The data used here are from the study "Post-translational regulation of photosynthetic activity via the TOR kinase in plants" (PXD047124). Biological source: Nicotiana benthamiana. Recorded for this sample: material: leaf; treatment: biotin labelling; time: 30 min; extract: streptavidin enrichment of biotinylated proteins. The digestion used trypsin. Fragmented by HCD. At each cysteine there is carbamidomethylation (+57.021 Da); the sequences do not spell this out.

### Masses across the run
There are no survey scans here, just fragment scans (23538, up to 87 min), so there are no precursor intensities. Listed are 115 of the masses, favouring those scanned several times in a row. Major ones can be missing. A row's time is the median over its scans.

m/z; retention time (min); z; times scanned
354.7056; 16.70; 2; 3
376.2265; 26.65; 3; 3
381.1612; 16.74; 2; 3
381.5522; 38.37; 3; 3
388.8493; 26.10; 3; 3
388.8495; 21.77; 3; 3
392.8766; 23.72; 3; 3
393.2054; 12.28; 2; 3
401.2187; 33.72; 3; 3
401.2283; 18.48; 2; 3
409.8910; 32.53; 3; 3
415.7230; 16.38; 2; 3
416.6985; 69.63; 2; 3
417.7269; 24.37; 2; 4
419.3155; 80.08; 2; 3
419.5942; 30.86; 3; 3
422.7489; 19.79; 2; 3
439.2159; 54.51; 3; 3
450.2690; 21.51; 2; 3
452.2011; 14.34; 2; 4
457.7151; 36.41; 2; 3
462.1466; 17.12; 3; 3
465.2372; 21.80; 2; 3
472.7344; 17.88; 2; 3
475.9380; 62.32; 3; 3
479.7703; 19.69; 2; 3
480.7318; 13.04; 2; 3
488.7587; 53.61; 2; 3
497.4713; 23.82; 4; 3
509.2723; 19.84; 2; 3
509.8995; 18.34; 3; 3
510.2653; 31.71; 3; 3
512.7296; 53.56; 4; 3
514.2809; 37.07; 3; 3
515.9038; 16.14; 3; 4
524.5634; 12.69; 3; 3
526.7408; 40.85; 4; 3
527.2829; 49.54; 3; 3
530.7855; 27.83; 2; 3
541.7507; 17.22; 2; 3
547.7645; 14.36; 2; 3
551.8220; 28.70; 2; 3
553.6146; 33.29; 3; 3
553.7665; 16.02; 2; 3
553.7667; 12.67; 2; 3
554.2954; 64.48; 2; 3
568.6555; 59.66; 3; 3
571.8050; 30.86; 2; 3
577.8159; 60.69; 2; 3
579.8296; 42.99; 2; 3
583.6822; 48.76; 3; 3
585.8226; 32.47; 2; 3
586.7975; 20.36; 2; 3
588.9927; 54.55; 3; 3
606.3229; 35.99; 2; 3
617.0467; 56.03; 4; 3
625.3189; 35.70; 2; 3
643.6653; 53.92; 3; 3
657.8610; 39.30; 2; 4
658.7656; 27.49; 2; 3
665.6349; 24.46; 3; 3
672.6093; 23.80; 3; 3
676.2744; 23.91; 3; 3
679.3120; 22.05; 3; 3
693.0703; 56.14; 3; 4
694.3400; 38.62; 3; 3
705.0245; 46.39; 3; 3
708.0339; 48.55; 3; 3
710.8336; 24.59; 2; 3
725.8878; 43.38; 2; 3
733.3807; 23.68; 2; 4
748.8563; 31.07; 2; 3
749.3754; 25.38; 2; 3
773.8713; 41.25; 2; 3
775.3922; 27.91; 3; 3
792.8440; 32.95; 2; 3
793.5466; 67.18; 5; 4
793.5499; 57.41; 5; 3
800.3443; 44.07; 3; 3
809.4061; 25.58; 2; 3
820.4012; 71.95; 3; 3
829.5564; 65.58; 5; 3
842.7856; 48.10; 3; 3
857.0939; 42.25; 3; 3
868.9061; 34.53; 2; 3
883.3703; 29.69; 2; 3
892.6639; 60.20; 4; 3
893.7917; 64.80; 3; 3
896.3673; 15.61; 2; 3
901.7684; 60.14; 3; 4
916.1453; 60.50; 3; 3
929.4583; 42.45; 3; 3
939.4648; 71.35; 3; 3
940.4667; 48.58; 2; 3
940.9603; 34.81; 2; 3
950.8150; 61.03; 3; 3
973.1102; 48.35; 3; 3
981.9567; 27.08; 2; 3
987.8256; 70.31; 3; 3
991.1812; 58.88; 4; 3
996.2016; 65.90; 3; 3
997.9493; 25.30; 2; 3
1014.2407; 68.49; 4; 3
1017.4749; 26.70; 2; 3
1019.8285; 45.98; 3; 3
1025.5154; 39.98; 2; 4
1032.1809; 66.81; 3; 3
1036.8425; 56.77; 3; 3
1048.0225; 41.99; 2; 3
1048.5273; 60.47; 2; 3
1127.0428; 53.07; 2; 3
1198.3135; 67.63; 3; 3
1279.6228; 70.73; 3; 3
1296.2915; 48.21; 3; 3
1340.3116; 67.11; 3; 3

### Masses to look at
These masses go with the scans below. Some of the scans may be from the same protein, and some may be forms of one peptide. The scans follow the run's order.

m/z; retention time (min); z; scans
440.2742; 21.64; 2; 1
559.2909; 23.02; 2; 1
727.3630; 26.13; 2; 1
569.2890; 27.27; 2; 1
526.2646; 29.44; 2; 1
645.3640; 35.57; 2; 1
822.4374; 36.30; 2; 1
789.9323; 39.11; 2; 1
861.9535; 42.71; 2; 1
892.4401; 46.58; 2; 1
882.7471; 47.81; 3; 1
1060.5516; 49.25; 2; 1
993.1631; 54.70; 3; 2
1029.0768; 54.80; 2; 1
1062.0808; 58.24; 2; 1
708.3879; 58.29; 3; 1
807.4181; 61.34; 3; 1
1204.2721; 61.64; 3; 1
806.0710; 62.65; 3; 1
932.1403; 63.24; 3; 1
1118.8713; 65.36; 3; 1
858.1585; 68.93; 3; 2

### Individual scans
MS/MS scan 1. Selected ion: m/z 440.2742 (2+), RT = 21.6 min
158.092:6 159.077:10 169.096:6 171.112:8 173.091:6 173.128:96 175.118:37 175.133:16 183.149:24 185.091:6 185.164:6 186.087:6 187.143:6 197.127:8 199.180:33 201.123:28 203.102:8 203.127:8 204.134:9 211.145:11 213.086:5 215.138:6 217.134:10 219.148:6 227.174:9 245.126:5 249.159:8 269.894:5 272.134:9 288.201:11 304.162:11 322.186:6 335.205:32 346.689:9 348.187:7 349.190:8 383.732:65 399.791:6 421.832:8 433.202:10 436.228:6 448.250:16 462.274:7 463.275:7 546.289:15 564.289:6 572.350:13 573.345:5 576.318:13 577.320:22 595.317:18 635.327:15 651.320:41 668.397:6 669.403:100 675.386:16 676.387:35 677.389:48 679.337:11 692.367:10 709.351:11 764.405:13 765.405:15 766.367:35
Interpretation: IPPAIVNR (0.95)
Annotated peaks:
- y1-NH3, 158.09
- y1, 175.12
- a2, 183.15
- b2, 211.15
- y2-NH3, 272.13
- y6++, 335.21
- y7++, 383.73
- y5, 572.35
- y6, 669.40

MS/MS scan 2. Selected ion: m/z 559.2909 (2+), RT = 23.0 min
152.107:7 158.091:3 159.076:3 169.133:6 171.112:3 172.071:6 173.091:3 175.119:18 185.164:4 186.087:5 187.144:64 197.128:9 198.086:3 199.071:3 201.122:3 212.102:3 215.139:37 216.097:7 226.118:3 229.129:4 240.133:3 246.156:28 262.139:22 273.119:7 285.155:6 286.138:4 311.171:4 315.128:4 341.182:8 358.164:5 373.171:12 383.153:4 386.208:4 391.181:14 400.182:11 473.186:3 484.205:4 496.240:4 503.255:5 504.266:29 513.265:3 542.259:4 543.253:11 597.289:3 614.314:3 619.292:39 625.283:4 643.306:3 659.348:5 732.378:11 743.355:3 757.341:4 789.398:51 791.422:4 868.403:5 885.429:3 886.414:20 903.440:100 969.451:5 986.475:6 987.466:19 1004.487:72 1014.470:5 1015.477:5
Interpretation: ITNGLDLEDK (0.99)
Annotated peaks:
- internal GL, 171.11
- internal NG, 172.07
- a2, 187.14
- b2-H2O, 197.13
- internal TN-H2O, 198.09
- b2, 215.14
- internal TN, 216.10
- y2, 262.14
- internal TNG, 273.12
- internal NGL, 285.16
- internal GLD, 286.14
- b3-H2O, 311.17
- y3-H2O, 373.17
- y3, 391.18
- internal NGLD, 400.18
- internal DLED, 473.19
- y4, 504.27
- b6-NH3, 597.29
- b6, 614.31
- y5, 619.29
- y6, 732.38
- y7, 789.40
- y8-H2O, 885.43
- y8-NH3, 886.41
- y8, 903.44
- y9-H2O, 986.48
- y9-NH3, 987.47
- y9, 1004.49

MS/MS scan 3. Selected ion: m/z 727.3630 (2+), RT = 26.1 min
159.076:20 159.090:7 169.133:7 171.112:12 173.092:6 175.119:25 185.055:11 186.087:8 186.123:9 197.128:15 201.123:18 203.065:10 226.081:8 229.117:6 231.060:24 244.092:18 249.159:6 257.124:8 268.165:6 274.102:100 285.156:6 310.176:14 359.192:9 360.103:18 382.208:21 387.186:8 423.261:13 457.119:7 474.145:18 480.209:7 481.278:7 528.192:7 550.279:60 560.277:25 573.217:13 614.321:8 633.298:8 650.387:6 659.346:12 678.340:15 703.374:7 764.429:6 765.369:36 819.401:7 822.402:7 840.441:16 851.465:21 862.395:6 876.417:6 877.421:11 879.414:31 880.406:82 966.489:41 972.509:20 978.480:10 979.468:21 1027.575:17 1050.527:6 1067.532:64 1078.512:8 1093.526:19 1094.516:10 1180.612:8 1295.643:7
Interpretation: TGDLTDSNVQLYK (0.99)
Annotated peaks:
- b2, 159.08
- b3, 274.10
- y2, 310.18
- a4, 359.19
- b4, 387.19
- y3, 423.26
- y5, 650.39
- y6, 764.43
- y7, 851.47
- y8, 966.49
- y9, 1067.53
- y10, 1180.61
- y11, 1295.64
Another precursor seems to contribute: DDENVNSQPFMR, 2+, precursor 726.32. Ions: y1 175.12, b2 231.06, b3 360.10, b4 474.15, y4 550.28, b5 573.22, y5 678.34, y6 765.37, y7 879.41, y8 978.48

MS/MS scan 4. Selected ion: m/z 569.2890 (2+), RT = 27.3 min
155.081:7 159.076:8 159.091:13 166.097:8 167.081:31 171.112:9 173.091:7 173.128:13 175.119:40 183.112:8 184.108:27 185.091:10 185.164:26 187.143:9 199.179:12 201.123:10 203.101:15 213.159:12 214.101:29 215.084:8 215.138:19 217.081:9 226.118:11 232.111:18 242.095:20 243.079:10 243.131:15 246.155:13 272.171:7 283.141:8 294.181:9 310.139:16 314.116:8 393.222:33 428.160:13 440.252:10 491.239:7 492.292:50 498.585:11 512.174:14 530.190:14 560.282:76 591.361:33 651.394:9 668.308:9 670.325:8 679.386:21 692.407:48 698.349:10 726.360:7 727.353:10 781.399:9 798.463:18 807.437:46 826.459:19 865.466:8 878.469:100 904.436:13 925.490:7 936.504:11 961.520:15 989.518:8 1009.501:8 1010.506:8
Interpretation: QMADTVVFAR (0.99)
Annotated peaks:
- internal TV-CO, 173.13
- y1, 175.12
- internal TV-H2O, 183.11
- internal TV, 201.12
- internal DT, 217.08
- a2, 232.11
- b2-H2O, 242.10
- b2-NH3, 243.08
- y2, 246.16
- b3-NH3, 314.12
- y3, 393.22
- b4-H2O, 428.16
- y4, 492.29
- b5-NH3, 530.19
- precursor-H2O++, 560.28
- y5, 591.36
- y6, 692.41
- b7-H2O, 727.35
- y7, 807.44
- y8, 878.47
- y9, 1009.50
- y9 iso1, 1010.51

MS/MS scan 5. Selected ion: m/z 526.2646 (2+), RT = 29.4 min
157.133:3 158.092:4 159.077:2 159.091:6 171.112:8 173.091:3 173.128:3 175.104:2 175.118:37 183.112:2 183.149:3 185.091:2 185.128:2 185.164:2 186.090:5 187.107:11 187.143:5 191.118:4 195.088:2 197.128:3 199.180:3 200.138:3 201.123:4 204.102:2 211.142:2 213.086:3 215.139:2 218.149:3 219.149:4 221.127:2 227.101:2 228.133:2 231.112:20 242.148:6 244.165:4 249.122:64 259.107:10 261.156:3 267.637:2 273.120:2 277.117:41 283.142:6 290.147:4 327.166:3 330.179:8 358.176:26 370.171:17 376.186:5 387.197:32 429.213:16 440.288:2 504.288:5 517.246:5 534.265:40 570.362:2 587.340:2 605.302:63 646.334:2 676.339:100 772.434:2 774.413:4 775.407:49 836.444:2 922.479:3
Interpretation: EFVAAFPDR (0.99)
Annotated peaks:
- y1-NH3, 158.09
- internal VA, 171.11
- y1, 175.12
- internal PD-CO, 185.09
- internal PD, 213.09
- internal VAA, 242.15
- a2, 249.12
- b2-H2O, 259.11
- y4++, 267.64
- y2-NH3, 273.12
- b2, 277.12
- y2, 290.15
- b3-H2O, 358.18
- y3-NH3, 370.17
- b3, 376.19
- y3, 387.20
- b4-H2O, 429.21
- y4, 534.27
- y5, 605.30
- y6, 676.34
- y7, 775.41
- y8, 922.48

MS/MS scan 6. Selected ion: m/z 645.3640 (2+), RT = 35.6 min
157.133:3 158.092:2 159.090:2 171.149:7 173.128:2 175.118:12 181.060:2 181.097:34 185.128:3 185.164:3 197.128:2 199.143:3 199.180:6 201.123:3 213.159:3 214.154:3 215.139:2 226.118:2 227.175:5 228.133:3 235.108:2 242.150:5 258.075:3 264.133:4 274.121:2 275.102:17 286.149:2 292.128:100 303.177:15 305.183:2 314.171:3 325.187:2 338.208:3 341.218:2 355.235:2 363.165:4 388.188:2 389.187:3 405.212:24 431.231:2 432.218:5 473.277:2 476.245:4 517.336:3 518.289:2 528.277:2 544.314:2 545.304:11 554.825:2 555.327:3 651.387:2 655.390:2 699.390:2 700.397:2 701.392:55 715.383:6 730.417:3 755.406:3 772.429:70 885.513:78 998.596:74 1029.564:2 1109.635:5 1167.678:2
Interpretation: YQILAGVIEQR (0.99)
Annotated peaks:
- internal LA-CO, 157.13
- y1-NH3, 158.09
- y1, 175.12
- internal LA, 185.13
- internal VI-CO, 185.16
- internal IL-CO, 199.18
- internal VI, 213.16
- internal QI-CO, 214.15
- internal IL, 227.18
- internal AGV, 228.13
- internal QI, 242.15
- a2, 264.13
- b2-H2O, 274.12
- b2-NH3, 275.10
- y2-NH3, 286.15
- b2, 292.13
- y2, 303.18
- internal LAGV, 341.22
- internal QIL, 355.24
- b3-NH3, 388.19
- b3, 405.21
- y3, 432.22
- y4-NH3, 528.28
- y4, 545.30
- y10-H2O++, 554.83
- y10-H2O++ iso1, 555.33
- y6, 701.39
- y7-NH3, 755.41
- y7, 772.43
- y8, 885.51
- y9, 998.60
- y10-NH3, 1109.64

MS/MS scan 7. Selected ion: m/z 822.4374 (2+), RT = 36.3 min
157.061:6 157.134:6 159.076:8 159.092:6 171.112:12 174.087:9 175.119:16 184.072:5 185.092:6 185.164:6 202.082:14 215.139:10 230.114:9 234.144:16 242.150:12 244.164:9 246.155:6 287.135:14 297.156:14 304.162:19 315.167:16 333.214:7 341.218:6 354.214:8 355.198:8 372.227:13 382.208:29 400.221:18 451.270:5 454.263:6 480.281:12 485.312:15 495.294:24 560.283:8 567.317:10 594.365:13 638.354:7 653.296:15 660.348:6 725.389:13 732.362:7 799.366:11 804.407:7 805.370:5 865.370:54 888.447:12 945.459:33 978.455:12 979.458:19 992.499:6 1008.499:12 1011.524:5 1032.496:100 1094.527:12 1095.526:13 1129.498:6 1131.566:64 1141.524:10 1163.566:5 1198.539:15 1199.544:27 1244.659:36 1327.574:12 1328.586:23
Interpretation: LGTGALVSGYSASFVSK (0.99)
Annotated peaks:
- internal GT, 159.08
- b2, 171.11
- internal TGA, 230.11
- y2, 234.14
- internal GAL, 242.15
- a3, 244.16
- internal GTGA, 287.14
- y3, 333.21
- internal GALV, 341.22
- a5, 372.23
- b5-H2O, 382.21
- b5, 400.22
- y4, 480.28
- b6-H2O, 495.29
- y5, 567.32
- b7-H2O, 594.37
- y6, 638.35
- y7, 725.39
- y8, 888.45
- y9, 945.46
- y10, 1032.50
- y11, 1131.57
- y12, 1244.66
Another precursor seems to contribute: NSIEGYIPDSFDER, 2+, precursor 821.37. Ions: y1 175.12, b2 202.08, y2 304.16, b3 315.17, y7 865.37, y8 978.46, y9 1141.52, y10 1198.54, y11 1327.57

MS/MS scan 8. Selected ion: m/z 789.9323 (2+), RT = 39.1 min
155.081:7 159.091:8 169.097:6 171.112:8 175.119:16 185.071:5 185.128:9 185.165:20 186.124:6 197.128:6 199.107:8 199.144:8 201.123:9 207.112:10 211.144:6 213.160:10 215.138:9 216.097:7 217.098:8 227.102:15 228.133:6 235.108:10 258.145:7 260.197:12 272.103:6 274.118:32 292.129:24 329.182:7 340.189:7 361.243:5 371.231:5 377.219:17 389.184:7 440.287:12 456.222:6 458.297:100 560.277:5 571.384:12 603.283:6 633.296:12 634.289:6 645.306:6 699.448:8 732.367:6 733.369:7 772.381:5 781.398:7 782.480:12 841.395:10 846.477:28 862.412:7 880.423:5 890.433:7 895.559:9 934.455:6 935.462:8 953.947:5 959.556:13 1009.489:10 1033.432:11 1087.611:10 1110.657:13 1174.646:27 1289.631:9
Interpretation: FSGLSQIM[+15.9949]QIPTLK (0.99)
Annotated peaks:
- internal GL, 171.11
- internal TL-H2O, 197.13
- internal PT, 199.11
- internal LS, 201.12
- a2, 207.11
- internal IP, 211.14
- internal TL, 215.14
- internal SQ, 216.10
- b2-H2O, 217.10
- b2, 235.11
- internal SGL, 258.15
- y2, 260.20
- b3-H2O, 274.12
- b3, 292.13
- internal LSQ, 329.18
- y3, 361.24
- internal QIM[+15.9949], 389.18
- y4-H2O, 440.29
- y4, 458.30
- y5, 571.38
- b6-NH3, 603.28
- y6, 699.45
- y7-CH4SO, 782.48
- y7, 846.48
- b8-H2O, 862.41
- b8, 880.42
- y8-CH4SO, 895.56
- y8, 959.56
- y9, 1087.61
- y10-CH4SO, 1110.66
- y10, 1174.65

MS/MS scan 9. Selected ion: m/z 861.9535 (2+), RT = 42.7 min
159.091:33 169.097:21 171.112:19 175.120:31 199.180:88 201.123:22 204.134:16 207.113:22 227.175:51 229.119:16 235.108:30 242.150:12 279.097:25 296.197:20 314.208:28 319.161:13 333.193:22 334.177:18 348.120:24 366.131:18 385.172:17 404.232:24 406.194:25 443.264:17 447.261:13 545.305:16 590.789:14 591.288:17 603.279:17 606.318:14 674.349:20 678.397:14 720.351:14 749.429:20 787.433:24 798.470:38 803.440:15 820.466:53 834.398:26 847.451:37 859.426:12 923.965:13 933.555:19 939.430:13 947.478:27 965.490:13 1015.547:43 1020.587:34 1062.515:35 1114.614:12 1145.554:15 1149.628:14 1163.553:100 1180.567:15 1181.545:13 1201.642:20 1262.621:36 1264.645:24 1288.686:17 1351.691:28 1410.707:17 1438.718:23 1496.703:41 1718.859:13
Interpretation: LISFVTDLNNSLSDGK (0.99)
Annotated peaks:
- a2, 199.18
- y2, 204.13
- b2, 227.18
- b3-H2O, 296.20
- b3, 314.21
- y3, 319.16
- internal SFV, 334.18
- y4, 406.19
- b4-H2O, 443.26
- internal ISFV, 447.26
- y7, 720.35
- y8, 834.40
- y9, 947.48
- y10, 1062.52
- y11, 1163.55
- y12, 1262.62

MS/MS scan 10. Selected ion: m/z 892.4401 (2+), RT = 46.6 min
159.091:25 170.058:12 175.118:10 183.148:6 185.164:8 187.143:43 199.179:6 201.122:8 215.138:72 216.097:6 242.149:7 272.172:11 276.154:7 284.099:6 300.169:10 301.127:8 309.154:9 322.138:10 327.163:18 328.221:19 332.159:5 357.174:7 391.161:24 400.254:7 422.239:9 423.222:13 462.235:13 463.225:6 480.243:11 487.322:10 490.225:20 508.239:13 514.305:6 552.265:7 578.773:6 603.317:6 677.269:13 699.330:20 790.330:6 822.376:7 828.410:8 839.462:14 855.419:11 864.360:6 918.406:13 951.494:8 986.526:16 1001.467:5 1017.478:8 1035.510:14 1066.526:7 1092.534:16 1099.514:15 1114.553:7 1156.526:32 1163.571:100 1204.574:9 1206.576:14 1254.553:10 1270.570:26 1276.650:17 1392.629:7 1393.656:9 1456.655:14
Interpretation: TIIWNGPM[+15.9949]GVFEFEK (0.99)
Annotated peaks:
- imm. W, 159.09
- a2, 187.14
- b2, 215.14
- y2, 276.15
- b3, 328.22
- y3, 423.22
- b4, 514.31
- y4, 552.27
- y10++, 578.77
- y5, 699.33
- y7, 855.42
- y9-CH4SO, 1035.51
- y10-CH4SO, 1092.53
- y9, 1099.51
- y10, 1156.53
- y11-CH4SO, 1206.58
- y11, 1270.57
- y12, 1456.66

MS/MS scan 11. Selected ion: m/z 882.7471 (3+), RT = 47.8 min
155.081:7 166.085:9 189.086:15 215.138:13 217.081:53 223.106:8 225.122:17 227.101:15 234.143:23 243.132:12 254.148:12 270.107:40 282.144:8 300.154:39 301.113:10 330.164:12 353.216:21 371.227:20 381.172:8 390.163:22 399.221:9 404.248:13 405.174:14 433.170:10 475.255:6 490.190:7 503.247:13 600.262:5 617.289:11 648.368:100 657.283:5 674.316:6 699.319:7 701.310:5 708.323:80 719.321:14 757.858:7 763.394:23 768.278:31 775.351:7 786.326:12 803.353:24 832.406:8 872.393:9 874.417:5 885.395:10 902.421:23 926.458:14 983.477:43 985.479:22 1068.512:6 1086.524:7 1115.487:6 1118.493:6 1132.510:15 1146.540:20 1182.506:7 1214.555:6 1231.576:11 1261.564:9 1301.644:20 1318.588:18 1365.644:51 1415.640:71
Interpretation: SEIPEYLNGEVPGDYGYDPFGLSK (0.99)
Annotated peaks:
- internal PG, 155.08
- a2, 189.09
- internal EI-CO, 215.14
- b2, 217.08
- internal EI-H2O, 225.12
- internal PE, 227.10
- y2, 234.14
- internal EI, 243.13
- internal VPG, 254.15
- internal PGD, 270.11
- internal NGE, 301.11
- b3, 330.16
- internal PEY, 390.16
- y4, 404.25
- internal PGDY, 433.17
- internal PGDYG, 490.19
- internal IPEY, 503.25
- internal PEYLN, 617.29
- y6, 648.37
- y13-H2O++, 699.32
- b6-H2O, 701.31
- y13++, 708.32
- b6, 719.32
- y14++, 757.86
- y7, 763.39
- b7, 832.41
- y8, 926.46
- y9, 983.48
- b10-NH3, 1115.49
- b10, 1132.51
- y10, 1146.54
- b11-NH3, 1214.56
- b11, 1231.58
- y11, 1261.56
- y12, 1318.59
- y13, 1415.64

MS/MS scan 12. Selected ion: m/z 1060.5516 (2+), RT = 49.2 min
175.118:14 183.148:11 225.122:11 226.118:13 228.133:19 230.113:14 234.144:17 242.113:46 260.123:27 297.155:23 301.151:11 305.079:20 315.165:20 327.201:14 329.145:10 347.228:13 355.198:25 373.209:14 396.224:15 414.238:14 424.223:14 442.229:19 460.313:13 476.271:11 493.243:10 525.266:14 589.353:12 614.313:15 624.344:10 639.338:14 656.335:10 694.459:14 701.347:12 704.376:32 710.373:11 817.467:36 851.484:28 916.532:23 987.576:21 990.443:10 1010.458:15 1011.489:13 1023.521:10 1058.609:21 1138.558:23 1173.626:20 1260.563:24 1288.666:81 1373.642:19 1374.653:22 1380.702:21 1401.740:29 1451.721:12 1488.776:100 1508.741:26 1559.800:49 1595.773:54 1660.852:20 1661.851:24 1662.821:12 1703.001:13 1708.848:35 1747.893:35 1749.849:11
Interpretation: ATSLSTASIDDAAVIDELISK (0.99)
Annotated peaks:
- y2, 234.14
- b3-H2O, 242.11
- b3, 260.12
- y3, 347.23
- b4-H2O, 355.20
- b4, 373.21
- b5-H2O, 442.23
- y4, 460.31
- y5, 589.35
- b7-H2O, 614.31
- b8-H2O, 701.35
- y6, 704.38
- y7, 817.47
- y8, 916.53
- y9, 987.58
- y10, 1058.61
- y11, 1173.63
- y12, 1288.67
- y13, 1401.74
- y14, 1488.78
- y15, 1559.80
- y16, 1660.85
- y16 iso1, 1661.85
- y17, 1747.89

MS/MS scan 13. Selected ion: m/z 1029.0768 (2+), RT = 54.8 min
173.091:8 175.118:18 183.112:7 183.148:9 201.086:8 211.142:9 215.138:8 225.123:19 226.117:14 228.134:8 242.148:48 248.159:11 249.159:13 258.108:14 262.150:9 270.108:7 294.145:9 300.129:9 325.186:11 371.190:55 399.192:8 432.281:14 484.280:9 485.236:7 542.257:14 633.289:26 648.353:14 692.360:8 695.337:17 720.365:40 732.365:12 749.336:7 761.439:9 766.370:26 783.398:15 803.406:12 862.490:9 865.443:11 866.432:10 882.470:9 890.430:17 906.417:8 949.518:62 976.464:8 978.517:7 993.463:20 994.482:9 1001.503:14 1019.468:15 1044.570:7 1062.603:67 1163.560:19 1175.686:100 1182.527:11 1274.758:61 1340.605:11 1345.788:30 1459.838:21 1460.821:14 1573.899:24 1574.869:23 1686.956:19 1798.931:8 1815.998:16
Interpretation: LQELNNAVIISTLTDALTK (0.99)
Annotated peaks:
- internal TL, 215.14
- b2-NH3, 225.12
- internal LN, 228.13
- b2, 242.15
- y2, 248.16
- internal QE, 258.11
- internal NNA, 300.13
- b3, 371.19
- y4, 432.28
- b4, 484.28
- internal QELN, 485.24
- y6, 648.35
- b6-NH3, 695.34
- y7, 761.44
- b7-NH3, 766.37
- b7, 783.40
- y8, 862.49
- b8-NH3, 865.44
- b8, 882.47
- y9, 949.52
- b9-NH3, 978.52
- y10, 1062.60
- y11, 1175.69
- y12, 1274.76
- y13, 1345.79
- y14, 1459.84
- y15, 1573.90
- y16, 1686.96
- y17, 1816.00

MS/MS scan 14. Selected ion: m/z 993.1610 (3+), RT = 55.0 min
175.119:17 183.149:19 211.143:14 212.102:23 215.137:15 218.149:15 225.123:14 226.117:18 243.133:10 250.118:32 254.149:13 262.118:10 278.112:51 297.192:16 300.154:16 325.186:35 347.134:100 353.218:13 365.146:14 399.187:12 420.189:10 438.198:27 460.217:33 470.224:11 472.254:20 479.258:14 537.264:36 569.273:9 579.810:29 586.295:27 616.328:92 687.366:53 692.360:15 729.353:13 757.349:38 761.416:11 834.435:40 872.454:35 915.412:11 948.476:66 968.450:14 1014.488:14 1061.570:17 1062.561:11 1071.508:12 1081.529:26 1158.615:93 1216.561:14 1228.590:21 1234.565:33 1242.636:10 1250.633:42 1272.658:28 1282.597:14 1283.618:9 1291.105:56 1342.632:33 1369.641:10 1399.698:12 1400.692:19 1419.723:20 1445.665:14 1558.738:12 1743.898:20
Interpretation: NYSLPPNEVGYPGGIFNPLNFAPTAEAK (0.99)
Annotated peaks:
- internal LP-CO, 183.15
- internal LP, 211.14
- internal PN, 212.10
- y2, 218.15
- a2, 250.12
- internal FN, 262.12
- b2, 278.11
- y6-NH3++, 300.15
- internal NPL, 325.19
- b3-H2O, 347.13
- b3, 365.15
- internal PTAE, 399.19
- internal PPNE, 438.20
- b4-H2O, 460.22
- internal PTAEA, 470.22
- internal IFNP, 472.25
- internal PPNEV, 537.26
- y11++, 579.81
- internal PGGIFN, 586.30
- y6, 616.33
- y7, 687.37
- y8, 834.44
- y17++, 872.45
- b8, 915.41
- y9, 948.48
- b9, 1014.49
- y10, 1061.57
- b10, 1071.51
- y11, 1158.62
- b11-H2O, 1216.56
- b11, 1234.57
- y24++, 1250.63
- y12, 1272.66
- y13, 1419.72
- b14, 1445.67
- b15, 1558.74
- y17, 1743.90

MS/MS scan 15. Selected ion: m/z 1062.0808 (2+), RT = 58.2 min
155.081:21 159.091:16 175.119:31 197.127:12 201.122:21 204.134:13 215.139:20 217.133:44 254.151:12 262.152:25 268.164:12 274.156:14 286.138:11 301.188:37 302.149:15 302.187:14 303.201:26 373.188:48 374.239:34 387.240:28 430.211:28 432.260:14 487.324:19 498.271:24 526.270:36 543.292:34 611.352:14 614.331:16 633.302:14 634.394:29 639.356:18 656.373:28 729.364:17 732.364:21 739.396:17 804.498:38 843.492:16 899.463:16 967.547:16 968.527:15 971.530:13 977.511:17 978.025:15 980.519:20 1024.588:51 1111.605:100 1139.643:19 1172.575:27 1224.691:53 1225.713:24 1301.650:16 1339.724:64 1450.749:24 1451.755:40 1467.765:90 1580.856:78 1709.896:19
Interpretation: LGPFQLQDLSGYGIFLAGVK (0.99)
Annotated peaks:
- internal GP, 155.08
- internal LS, 201.12
- b3, 268.16
- internal GPF, 302.15
- y3, 303.20
- internal PFQ, 373.19
- y4, 374.24
- y5, 487.32
- b5-NH3, 526.27
- b5, 543.29
- internal PFQLQ, 614.33
- y6, 634.39
- b6-NH3, 639.36
- b6, 656.37
- y8, 804.50
- b8, 899.46
- y9, 967.55
- y18-NH3++, 968.53
- y10, 1024.59
- y11, 1111.61
- y12, 1224.69
- b12-H2O, 1301.65
- y13, 1339.72
- y14-NH3, 1450.75
- y14-NH3 iso1, 1451.76
- y14, 1467.77
- y15, 1580.86

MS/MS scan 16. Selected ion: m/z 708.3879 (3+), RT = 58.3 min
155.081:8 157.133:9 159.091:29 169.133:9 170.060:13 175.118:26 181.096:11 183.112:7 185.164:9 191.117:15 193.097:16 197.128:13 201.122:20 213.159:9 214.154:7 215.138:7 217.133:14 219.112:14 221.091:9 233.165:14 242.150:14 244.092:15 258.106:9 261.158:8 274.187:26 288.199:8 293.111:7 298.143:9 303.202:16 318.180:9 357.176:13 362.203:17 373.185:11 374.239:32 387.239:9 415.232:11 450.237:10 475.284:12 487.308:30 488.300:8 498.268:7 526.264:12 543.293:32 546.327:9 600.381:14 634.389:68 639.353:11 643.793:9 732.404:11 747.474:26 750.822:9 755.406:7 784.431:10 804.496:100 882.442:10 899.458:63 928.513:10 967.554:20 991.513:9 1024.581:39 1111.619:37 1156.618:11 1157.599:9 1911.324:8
The same neutral mass as scan 15, in a different charge state and at about the same time. Recurring here: that scan's b8, y3, y4, y6, y8, y9, y10 and y11.
Interpretation: LGPFQLQDLSGYGIFLAGVK (0.99)
Annotated peaks:
- internal GP, 155.08
- internal LS-H2O, 183.11
- internal GY-CO, 193.10
- internal LS, 201.12
- internal QL-CO, 214.15
- internal GY, 221.09
- internal IF-CO, 233.17
- internal QL, 242.15
- internal QD, 244.09
- internal IF, 261.16
- y3, 303.20
- internal GIF, 318.18
- internal LQD, 357.18
- internal PFQ, 373.19
- y4, 374.24
- a4, 387.24
- b4, 415.23
- b5-NH3, 526.26
- b5, 543.29
- y6, 634.39
- b6-NH3, 639.35
- y7, 747.47
- b7, 784.43
- y8, 804.50
- b8-NH3, 882.44
- b8, 899.46
- y17++, 928.51
- y9, 967.55
- y10, 1024.58
- y11, 1111.62

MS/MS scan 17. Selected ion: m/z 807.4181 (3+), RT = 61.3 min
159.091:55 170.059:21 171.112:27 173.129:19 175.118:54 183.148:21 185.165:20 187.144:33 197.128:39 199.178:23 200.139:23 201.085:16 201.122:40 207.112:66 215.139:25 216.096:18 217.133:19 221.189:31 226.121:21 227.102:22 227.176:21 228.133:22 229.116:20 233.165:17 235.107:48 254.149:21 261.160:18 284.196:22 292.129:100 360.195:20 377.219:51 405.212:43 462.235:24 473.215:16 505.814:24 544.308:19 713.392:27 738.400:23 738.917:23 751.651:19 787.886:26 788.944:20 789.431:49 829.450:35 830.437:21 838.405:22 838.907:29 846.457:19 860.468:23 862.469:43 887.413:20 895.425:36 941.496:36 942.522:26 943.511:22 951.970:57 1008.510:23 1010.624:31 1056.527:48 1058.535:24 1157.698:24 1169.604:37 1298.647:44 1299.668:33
Interpretation: AYGLILNTFEELDGHLLSQMR (0.99)
Annotated peaks:
- y1, 175.12
- a2, 207.11
- b2, 235.11
- internal GLI, 284.20
- b3, 292.13
- a4, 377.22
- b4, 405.21
- y13++, 787.89
- b8-NH3, 829.45
- y14++, 838.41
- y14++ iso1, 838.91
- y15++, 895.43
- y8, 941.50
- y16++, 951.97
- y17++, 1008.51
- y9, 1056.53
- y10, 1169.60
- y11, 1298.65

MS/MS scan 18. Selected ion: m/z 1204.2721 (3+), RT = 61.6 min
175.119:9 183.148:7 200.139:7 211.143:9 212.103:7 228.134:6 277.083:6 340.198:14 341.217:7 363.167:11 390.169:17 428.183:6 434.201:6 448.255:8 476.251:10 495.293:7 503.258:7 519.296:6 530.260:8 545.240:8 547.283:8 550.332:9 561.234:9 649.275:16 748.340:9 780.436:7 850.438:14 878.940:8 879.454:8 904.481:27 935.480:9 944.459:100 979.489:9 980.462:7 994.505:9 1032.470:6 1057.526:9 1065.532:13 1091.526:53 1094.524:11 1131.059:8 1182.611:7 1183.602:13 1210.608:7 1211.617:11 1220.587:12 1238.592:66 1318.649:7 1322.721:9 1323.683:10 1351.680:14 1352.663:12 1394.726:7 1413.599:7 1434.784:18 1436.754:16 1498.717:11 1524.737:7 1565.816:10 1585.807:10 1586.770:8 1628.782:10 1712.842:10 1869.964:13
Interpretation: FTNIAPGGKPISVTDEEILEM[+15.9949]IFFPVVNEACR via the M+1 peak (0.90)
Annotated peaks:
- y1, 175.12
- internal PI-CO, 183.15
- internal NI-CO, 200.14
- internal PI, 211.14
- internal PGG, 212.10
- internal NI, 228.13
- internal EM[+15.9949], 277.08
- internal PGGK, 340.20
- b3, 363.17
- internal LEM[+15.9949], 390.17
- a4, 448.26
- b4, 476.25
- a5, 519.30
- b5-NH3, 530.26
- b5, 547.28
- internal PGGKPI, 550.33
- y5, 649.28
- y6, 748.34
- b17++, 878.94
- b18++, 935.48
- y8, 944.46
- y9, 1091.53
- y10-H2O, 1220.59
- y10, 1238.59
- y11, 1351.68
- y12, 1498.72
- b18, 1869.96

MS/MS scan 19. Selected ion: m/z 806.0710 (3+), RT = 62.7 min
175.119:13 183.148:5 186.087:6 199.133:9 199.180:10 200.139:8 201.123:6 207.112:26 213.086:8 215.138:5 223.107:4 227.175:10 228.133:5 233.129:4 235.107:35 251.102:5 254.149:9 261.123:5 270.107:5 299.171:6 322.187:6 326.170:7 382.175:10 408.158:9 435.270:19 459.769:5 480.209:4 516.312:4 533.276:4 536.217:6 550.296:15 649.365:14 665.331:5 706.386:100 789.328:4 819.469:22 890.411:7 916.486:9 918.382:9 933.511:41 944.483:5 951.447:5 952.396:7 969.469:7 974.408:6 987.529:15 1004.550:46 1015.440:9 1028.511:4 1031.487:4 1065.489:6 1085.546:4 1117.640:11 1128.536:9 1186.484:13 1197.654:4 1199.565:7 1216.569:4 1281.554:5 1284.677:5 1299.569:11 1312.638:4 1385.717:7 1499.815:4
Interpretation: SFFPYM[+15.9949]QGPDLLANLGVDIFR (0.99)
Annotated peaks:
- y1, 175.12
- internal QG, 186.09
- internal LL-CO, 199.18
- internal NL-CO, 200.14
- a2, 207.11
- internal PD, 213.09
- internal LL, 227.18
- internal NL, 228.13
- internal PY-CO, 233.13
- b2, 235.11
- internal PY, 261.12
- internal GPD, 270.11
- internal LAN, 299.17
- y2, 322.19
- internal PDL, 326.17
- b3, 382.18
- internal PYM[+15.9949], 408.16
- y3, 435.27
- y4-NH3, 533.28
- internal PYM[+15.9949]Q, 536.22
- y4, 550.30
- y5, 649.37
- y6, 706.39
- b6, 789.33
- y7, 819.47
- y8-NH3, 916.49
- y8, 933.51
- b8, 974.41
- y9-NH3, 987.53
- y9, 1004.55
- y10, 1117.64
- b10, 1186.48
- b11-H2O, 1281.55
- b11, 1299.57
- y14, 1499.82

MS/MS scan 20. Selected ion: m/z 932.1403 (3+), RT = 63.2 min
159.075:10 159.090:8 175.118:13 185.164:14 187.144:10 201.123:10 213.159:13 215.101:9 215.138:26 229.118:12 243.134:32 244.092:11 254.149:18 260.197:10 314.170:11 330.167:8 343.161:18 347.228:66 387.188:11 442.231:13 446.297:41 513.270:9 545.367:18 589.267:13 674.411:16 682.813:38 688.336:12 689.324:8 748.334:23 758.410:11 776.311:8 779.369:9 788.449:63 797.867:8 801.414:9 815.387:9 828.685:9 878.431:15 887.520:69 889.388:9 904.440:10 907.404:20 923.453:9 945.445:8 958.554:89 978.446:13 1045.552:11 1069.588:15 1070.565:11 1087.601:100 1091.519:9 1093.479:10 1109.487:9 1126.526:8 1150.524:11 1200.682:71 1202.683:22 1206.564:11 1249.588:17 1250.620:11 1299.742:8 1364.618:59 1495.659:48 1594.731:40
Interpretation: GTLDYEDLKDVDMVIEAVNEVVSLK (0.99)
Annotated peaks:
- b2, 159.08
- internal VI-CO, 185.16
- internal SL, 201.12
- internal VI, 213.16
- internal DV, 215.10
- y4-NH3++, 215.14
- internal LD, 229.12
- internal IE, 243.13
- internal NE, 244.09
- b3-H2O, 254.15
- y2, 260.20
- internal IEA, 314.17
- internal TLD, 330.17
- internal VNE, 343.16
- y3, 347.23
- b4, 387.19
- internal VNEV, 442.23
- y4, 446.30
- y5, 545.37
- y6, 674.41
- b12++, 682.81
- b13++, 748.33
- b7-H2O, 776.31
- y7, 788.45
- b14++, 797.87
- y8, 887.52
- b8-H2O, 889.39
- b8, 907.40
- b17-H2O++, 945.45
- y9, 958.55
- y10-H2O, 1069.59
- y10-NH3, 1070.57
- y10, 1087.60
- b10, 1150.52
- y11, 1200.68
- b11, 1249.59
- y12, 1299.74
- b12, 1364.62
- b13, 1495.66
- b14, 1594.73

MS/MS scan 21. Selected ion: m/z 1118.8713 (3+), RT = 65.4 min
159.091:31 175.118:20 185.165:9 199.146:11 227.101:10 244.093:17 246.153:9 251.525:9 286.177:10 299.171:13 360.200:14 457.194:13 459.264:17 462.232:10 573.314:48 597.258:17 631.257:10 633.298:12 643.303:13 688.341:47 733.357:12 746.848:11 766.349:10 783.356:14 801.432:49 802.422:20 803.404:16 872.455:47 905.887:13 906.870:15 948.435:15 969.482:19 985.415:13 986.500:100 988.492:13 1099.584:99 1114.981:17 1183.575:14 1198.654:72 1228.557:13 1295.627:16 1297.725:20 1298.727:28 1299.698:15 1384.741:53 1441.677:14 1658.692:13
Interpretation: ASPETESVFDDTFWENLSVVINALDNVNAR via the M+2 peak (0.85); or ASPETESVFDDTFWEN[+0.9840]LSVVINALDNVNAR via the M+1 peak (0.05)
Annotated peaks (best match):
- imm. W, 159.09
- y1, 175.12
- internal VV, 199.15
- internal PE, 227.10
- internal EN, 244.09
- y2, 246.15
- internal SVV, 286.18
- internal INA, 299.17
- y3, 360.20
- internal PETE, 457.19
- y4, 459.26
- y5, 573.31
- b6-H2O, 597.26
- y6, 688.34
- b8-H2O, 783.36
- y7, 801.43
- y8, 872.46
- b9, 948.44
- y9-NH3, 969.48
- y9, 986.50
- y10, 1099.58
- y11, 1198.65
- y12, 1297.73
- y12 iso1, 1298.73
- y13, 1384.74

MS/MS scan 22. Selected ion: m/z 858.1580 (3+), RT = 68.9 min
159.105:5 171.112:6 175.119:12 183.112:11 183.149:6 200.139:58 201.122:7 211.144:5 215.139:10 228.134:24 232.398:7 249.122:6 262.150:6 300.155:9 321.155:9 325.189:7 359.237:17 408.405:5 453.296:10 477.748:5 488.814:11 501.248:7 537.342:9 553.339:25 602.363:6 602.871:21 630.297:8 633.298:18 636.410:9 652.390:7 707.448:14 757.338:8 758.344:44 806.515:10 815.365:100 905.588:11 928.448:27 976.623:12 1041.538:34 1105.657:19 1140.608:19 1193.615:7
Interpretation: NIPINLVVAVVAEVVLLGGAEYYR via the M+1 peak (0.85)
Annotated peaks:
- internal VA, 171.11
- y1, 175.12
- internal IP-CO, 183.15
- a2, 200.14
- internal IP, 211.14
- b2, 228.13
- internal VAE, 300.16
- y2-NH3, 321.16
- b3, 325.19
- y3, 501.25
- internal PINLV, 537.34
- y4, 630.30
- internal PINLVV, 636.41
- y6, 758.34
- y7, 815.37
- y8, 928.45
- y9, 1041.54
- y10, 1140.61

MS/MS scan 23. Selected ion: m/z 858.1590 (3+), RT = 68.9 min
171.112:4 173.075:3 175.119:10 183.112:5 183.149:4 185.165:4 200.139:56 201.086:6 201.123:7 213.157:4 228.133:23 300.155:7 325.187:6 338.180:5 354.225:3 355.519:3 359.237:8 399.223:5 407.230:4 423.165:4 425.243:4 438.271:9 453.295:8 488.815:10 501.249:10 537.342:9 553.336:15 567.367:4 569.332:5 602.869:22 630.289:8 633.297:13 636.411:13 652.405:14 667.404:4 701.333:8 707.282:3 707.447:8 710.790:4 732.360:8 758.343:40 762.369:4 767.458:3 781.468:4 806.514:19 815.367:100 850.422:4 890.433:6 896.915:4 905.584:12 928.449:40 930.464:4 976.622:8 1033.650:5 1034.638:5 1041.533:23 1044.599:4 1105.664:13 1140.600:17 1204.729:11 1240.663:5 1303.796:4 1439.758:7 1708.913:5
Interpretation: NIPINLVVAVVAEVVLLGGAEYYR via the M+1 peak (0.75); or NIPIN[+0.9840]LVVAVVAEVVLLGGAEYYR (0.25)
Annotated peaks (best match):
- internal VA, 171.11
- y1, 175.12
- internal LV-CO, 185.17
- a2, 200.14
- internal AE, 201.09
- internal LV, 213.16
- b2, 228.13
- internal VAE, 300.16
- b3, 325.19
- y2, 338.18
- internal VVAE, 399.22
- b4, 438.27
- y3, 501.25
- internal PINLV, 537.34
- y4, 630.29
- internal PINLVV, 636.41
- y5, 701.33
- y6, 758.34
- y7, 815.37
- y8, 928.45
- b10, 1033.65
- y9, 1041.53
- y10, 1140.60
- y13, 1439.76
- y16, 1708.91

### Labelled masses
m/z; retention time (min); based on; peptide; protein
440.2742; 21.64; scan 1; IPPAIVNR; a variant or close relative of Uncharacterized protein LOC104235854 (A0A1U7XAV1)
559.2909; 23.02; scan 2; ITNGLDLEDK; Chlorophyll a-b binding protein, chloroplastic (A0A1U7WVM1)
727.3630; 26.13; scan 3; TGDLTDSNVQLYK; 7-deoxyloganetic acid glucosyltransferase (A0A1S3Z7D3)
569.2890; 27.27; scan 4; QMADTVVFAR; Thioredoxin-like protein CDSP32, chloroplastic (A0A1U7VUN9)
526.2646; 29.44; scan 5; EFVAAFPDR; Peroxisomal fatty acid beta-oxidation multifunctional protein AIM1-like isoform X1 (A0A1S4DBW8)
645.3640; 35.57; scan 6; YQILAGVIEQR; Uncharacterized protein LOC104235854 (A0A1U7XAV1)
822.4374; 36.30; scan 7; LGTGALVSGYSASFVSK; Uncharacterized protein LOC104234758 (A0A1U7XAL6)
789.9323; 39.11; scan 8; FSGLSQIM[+15.9949]QIPTLK; 50S ribosomal protein L31 (A0A1U7XFI9)
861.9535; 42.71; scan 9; LISFVTDLNNSLSDGK; E1 ubiquitin-activating enzyme (A0A1U7Z1K3)
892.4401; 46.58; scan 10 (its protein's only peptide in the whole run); TIIWNGPM[+15.9949]GVFEFEK; Phosphoglycerate kinase (A0A1S4BTZ7) (rests on one peptide)
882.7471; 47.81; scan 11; SEIPEYLNGEVPGDYGYDPFGLSK; Chlorophyll a-b binding protein, chloroplastic (A0A1U7WVM1)
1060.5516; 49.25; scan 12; ATSLSTASIDDAAVIDELISK; a variant or close relative of E1 ubiquitin-activating enzyme (A0A1U7Z1K3)
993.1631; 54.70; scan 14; NYSLPPNEVGYPGGIFNPLNFAPTAEAK; Chlorophyll a-b binding protein, chloroplastic (A0A1U7W0R6)
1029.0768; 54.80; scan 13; LQELNNAVIISTLTDALTK; E1 ubiquitin-activating enzyme (A0A1U7Z1K3)
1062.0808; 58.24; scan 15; LGPFQLQDLSGYGIFLAGVK; Peroxisomal fatty acid beta-oxidation multifunctional protein AIM1-like isoform X1 (A0A1S4DBW8)
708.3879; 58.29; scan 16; LGPFQLQDLSGYGIFLAGVK; Peroxisomal fatty acid beta-oxidation multifunctional protein AIM1-like isoform X1 (A0A1S4DBW8)
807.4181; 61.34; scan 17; AYGLILNTFEELDGHLLSQMR; 7-deoxyloganetic acid glucosyltransferase (A0A1S3Z7D3)
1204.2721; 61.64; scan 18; FTNIAPGGKPISVTDEEILEM[+15.9949]IFFPVVNEACR via the M+1 peak; Peroxisomal fatty acid beta-oxidation multifunctional protein AIM1-like isoform X1 (A0A1S4DBW8)
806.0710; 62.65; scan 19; SFFPYM[+15.9949]QGPDLLANLGVDIFR; Peroxisomal fatty acid beta-oxidation multifunctional protein AIM1-like isoform X1 (A0A1S4DBW8)
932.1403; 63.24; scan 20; GTLDYEDLKDVDMVIEAVNEVVSLK; Peroxisomal fatty acid beta-oxidation multifunctional protein AIM1-like isoform X1 (A0A1S4DBW8)
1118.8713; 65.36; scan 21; ASPETESVFDDTFWENLSVVINALDNVNAR via the M+2 peak; E1 ubiquitin-activating enzyme (A0A1U7Z1K3)
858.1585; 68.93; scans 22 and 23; NIPINLVVAVVAEVVLLGGAEYYR via the M+1 peak; Chlorophyll a-b binding protein, chloroplastic (A0A1U7WVM1)

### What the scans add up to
- Scans 1 and 6: 2 peptides of Uncharacterized protein LOC104235854 (LOC104235854, A0A1U7XAV1, Nicotiana sylvestris) or of its close relatives.
- Scans 2, 11, 22 and 23: 3 peptides of Chlorophyll a-b binding protein, chloroplastic (LOC104230300, A0A1U7WVM1, Nicotiana sylvestris). These scans cover residues 84-107 and 171-204 of its 285 residues.
- Scans 3 and 17: 2 peptides of 7-deoxyloganetic acid glucosyltransferase (LOC107783636, A0A1S3Z7D3, Nicotiana tabacum). These scans cover residues 245-257 and 266-286 of its 524 residues.
- Scans 5, 15, 16, 18, 19 and 20: 5 peptides of Peroxisomal fatty acid beta-oxidation multifunctional protein AIM1-like isoform X1 (LOC107828149, A0A1S4DBW8, Nicotiana tabacum). These scans cover residues 374-398, 493-513, 525-553 and 602-633 of its 710 residues.
- Scans 9, 12, 13 and 21: 4 peptides of E1 ubiquitin-activating enzyme (LOC104249942, A0A1U7Z1K3, Nicotiana sylvestris) or of its close relatives.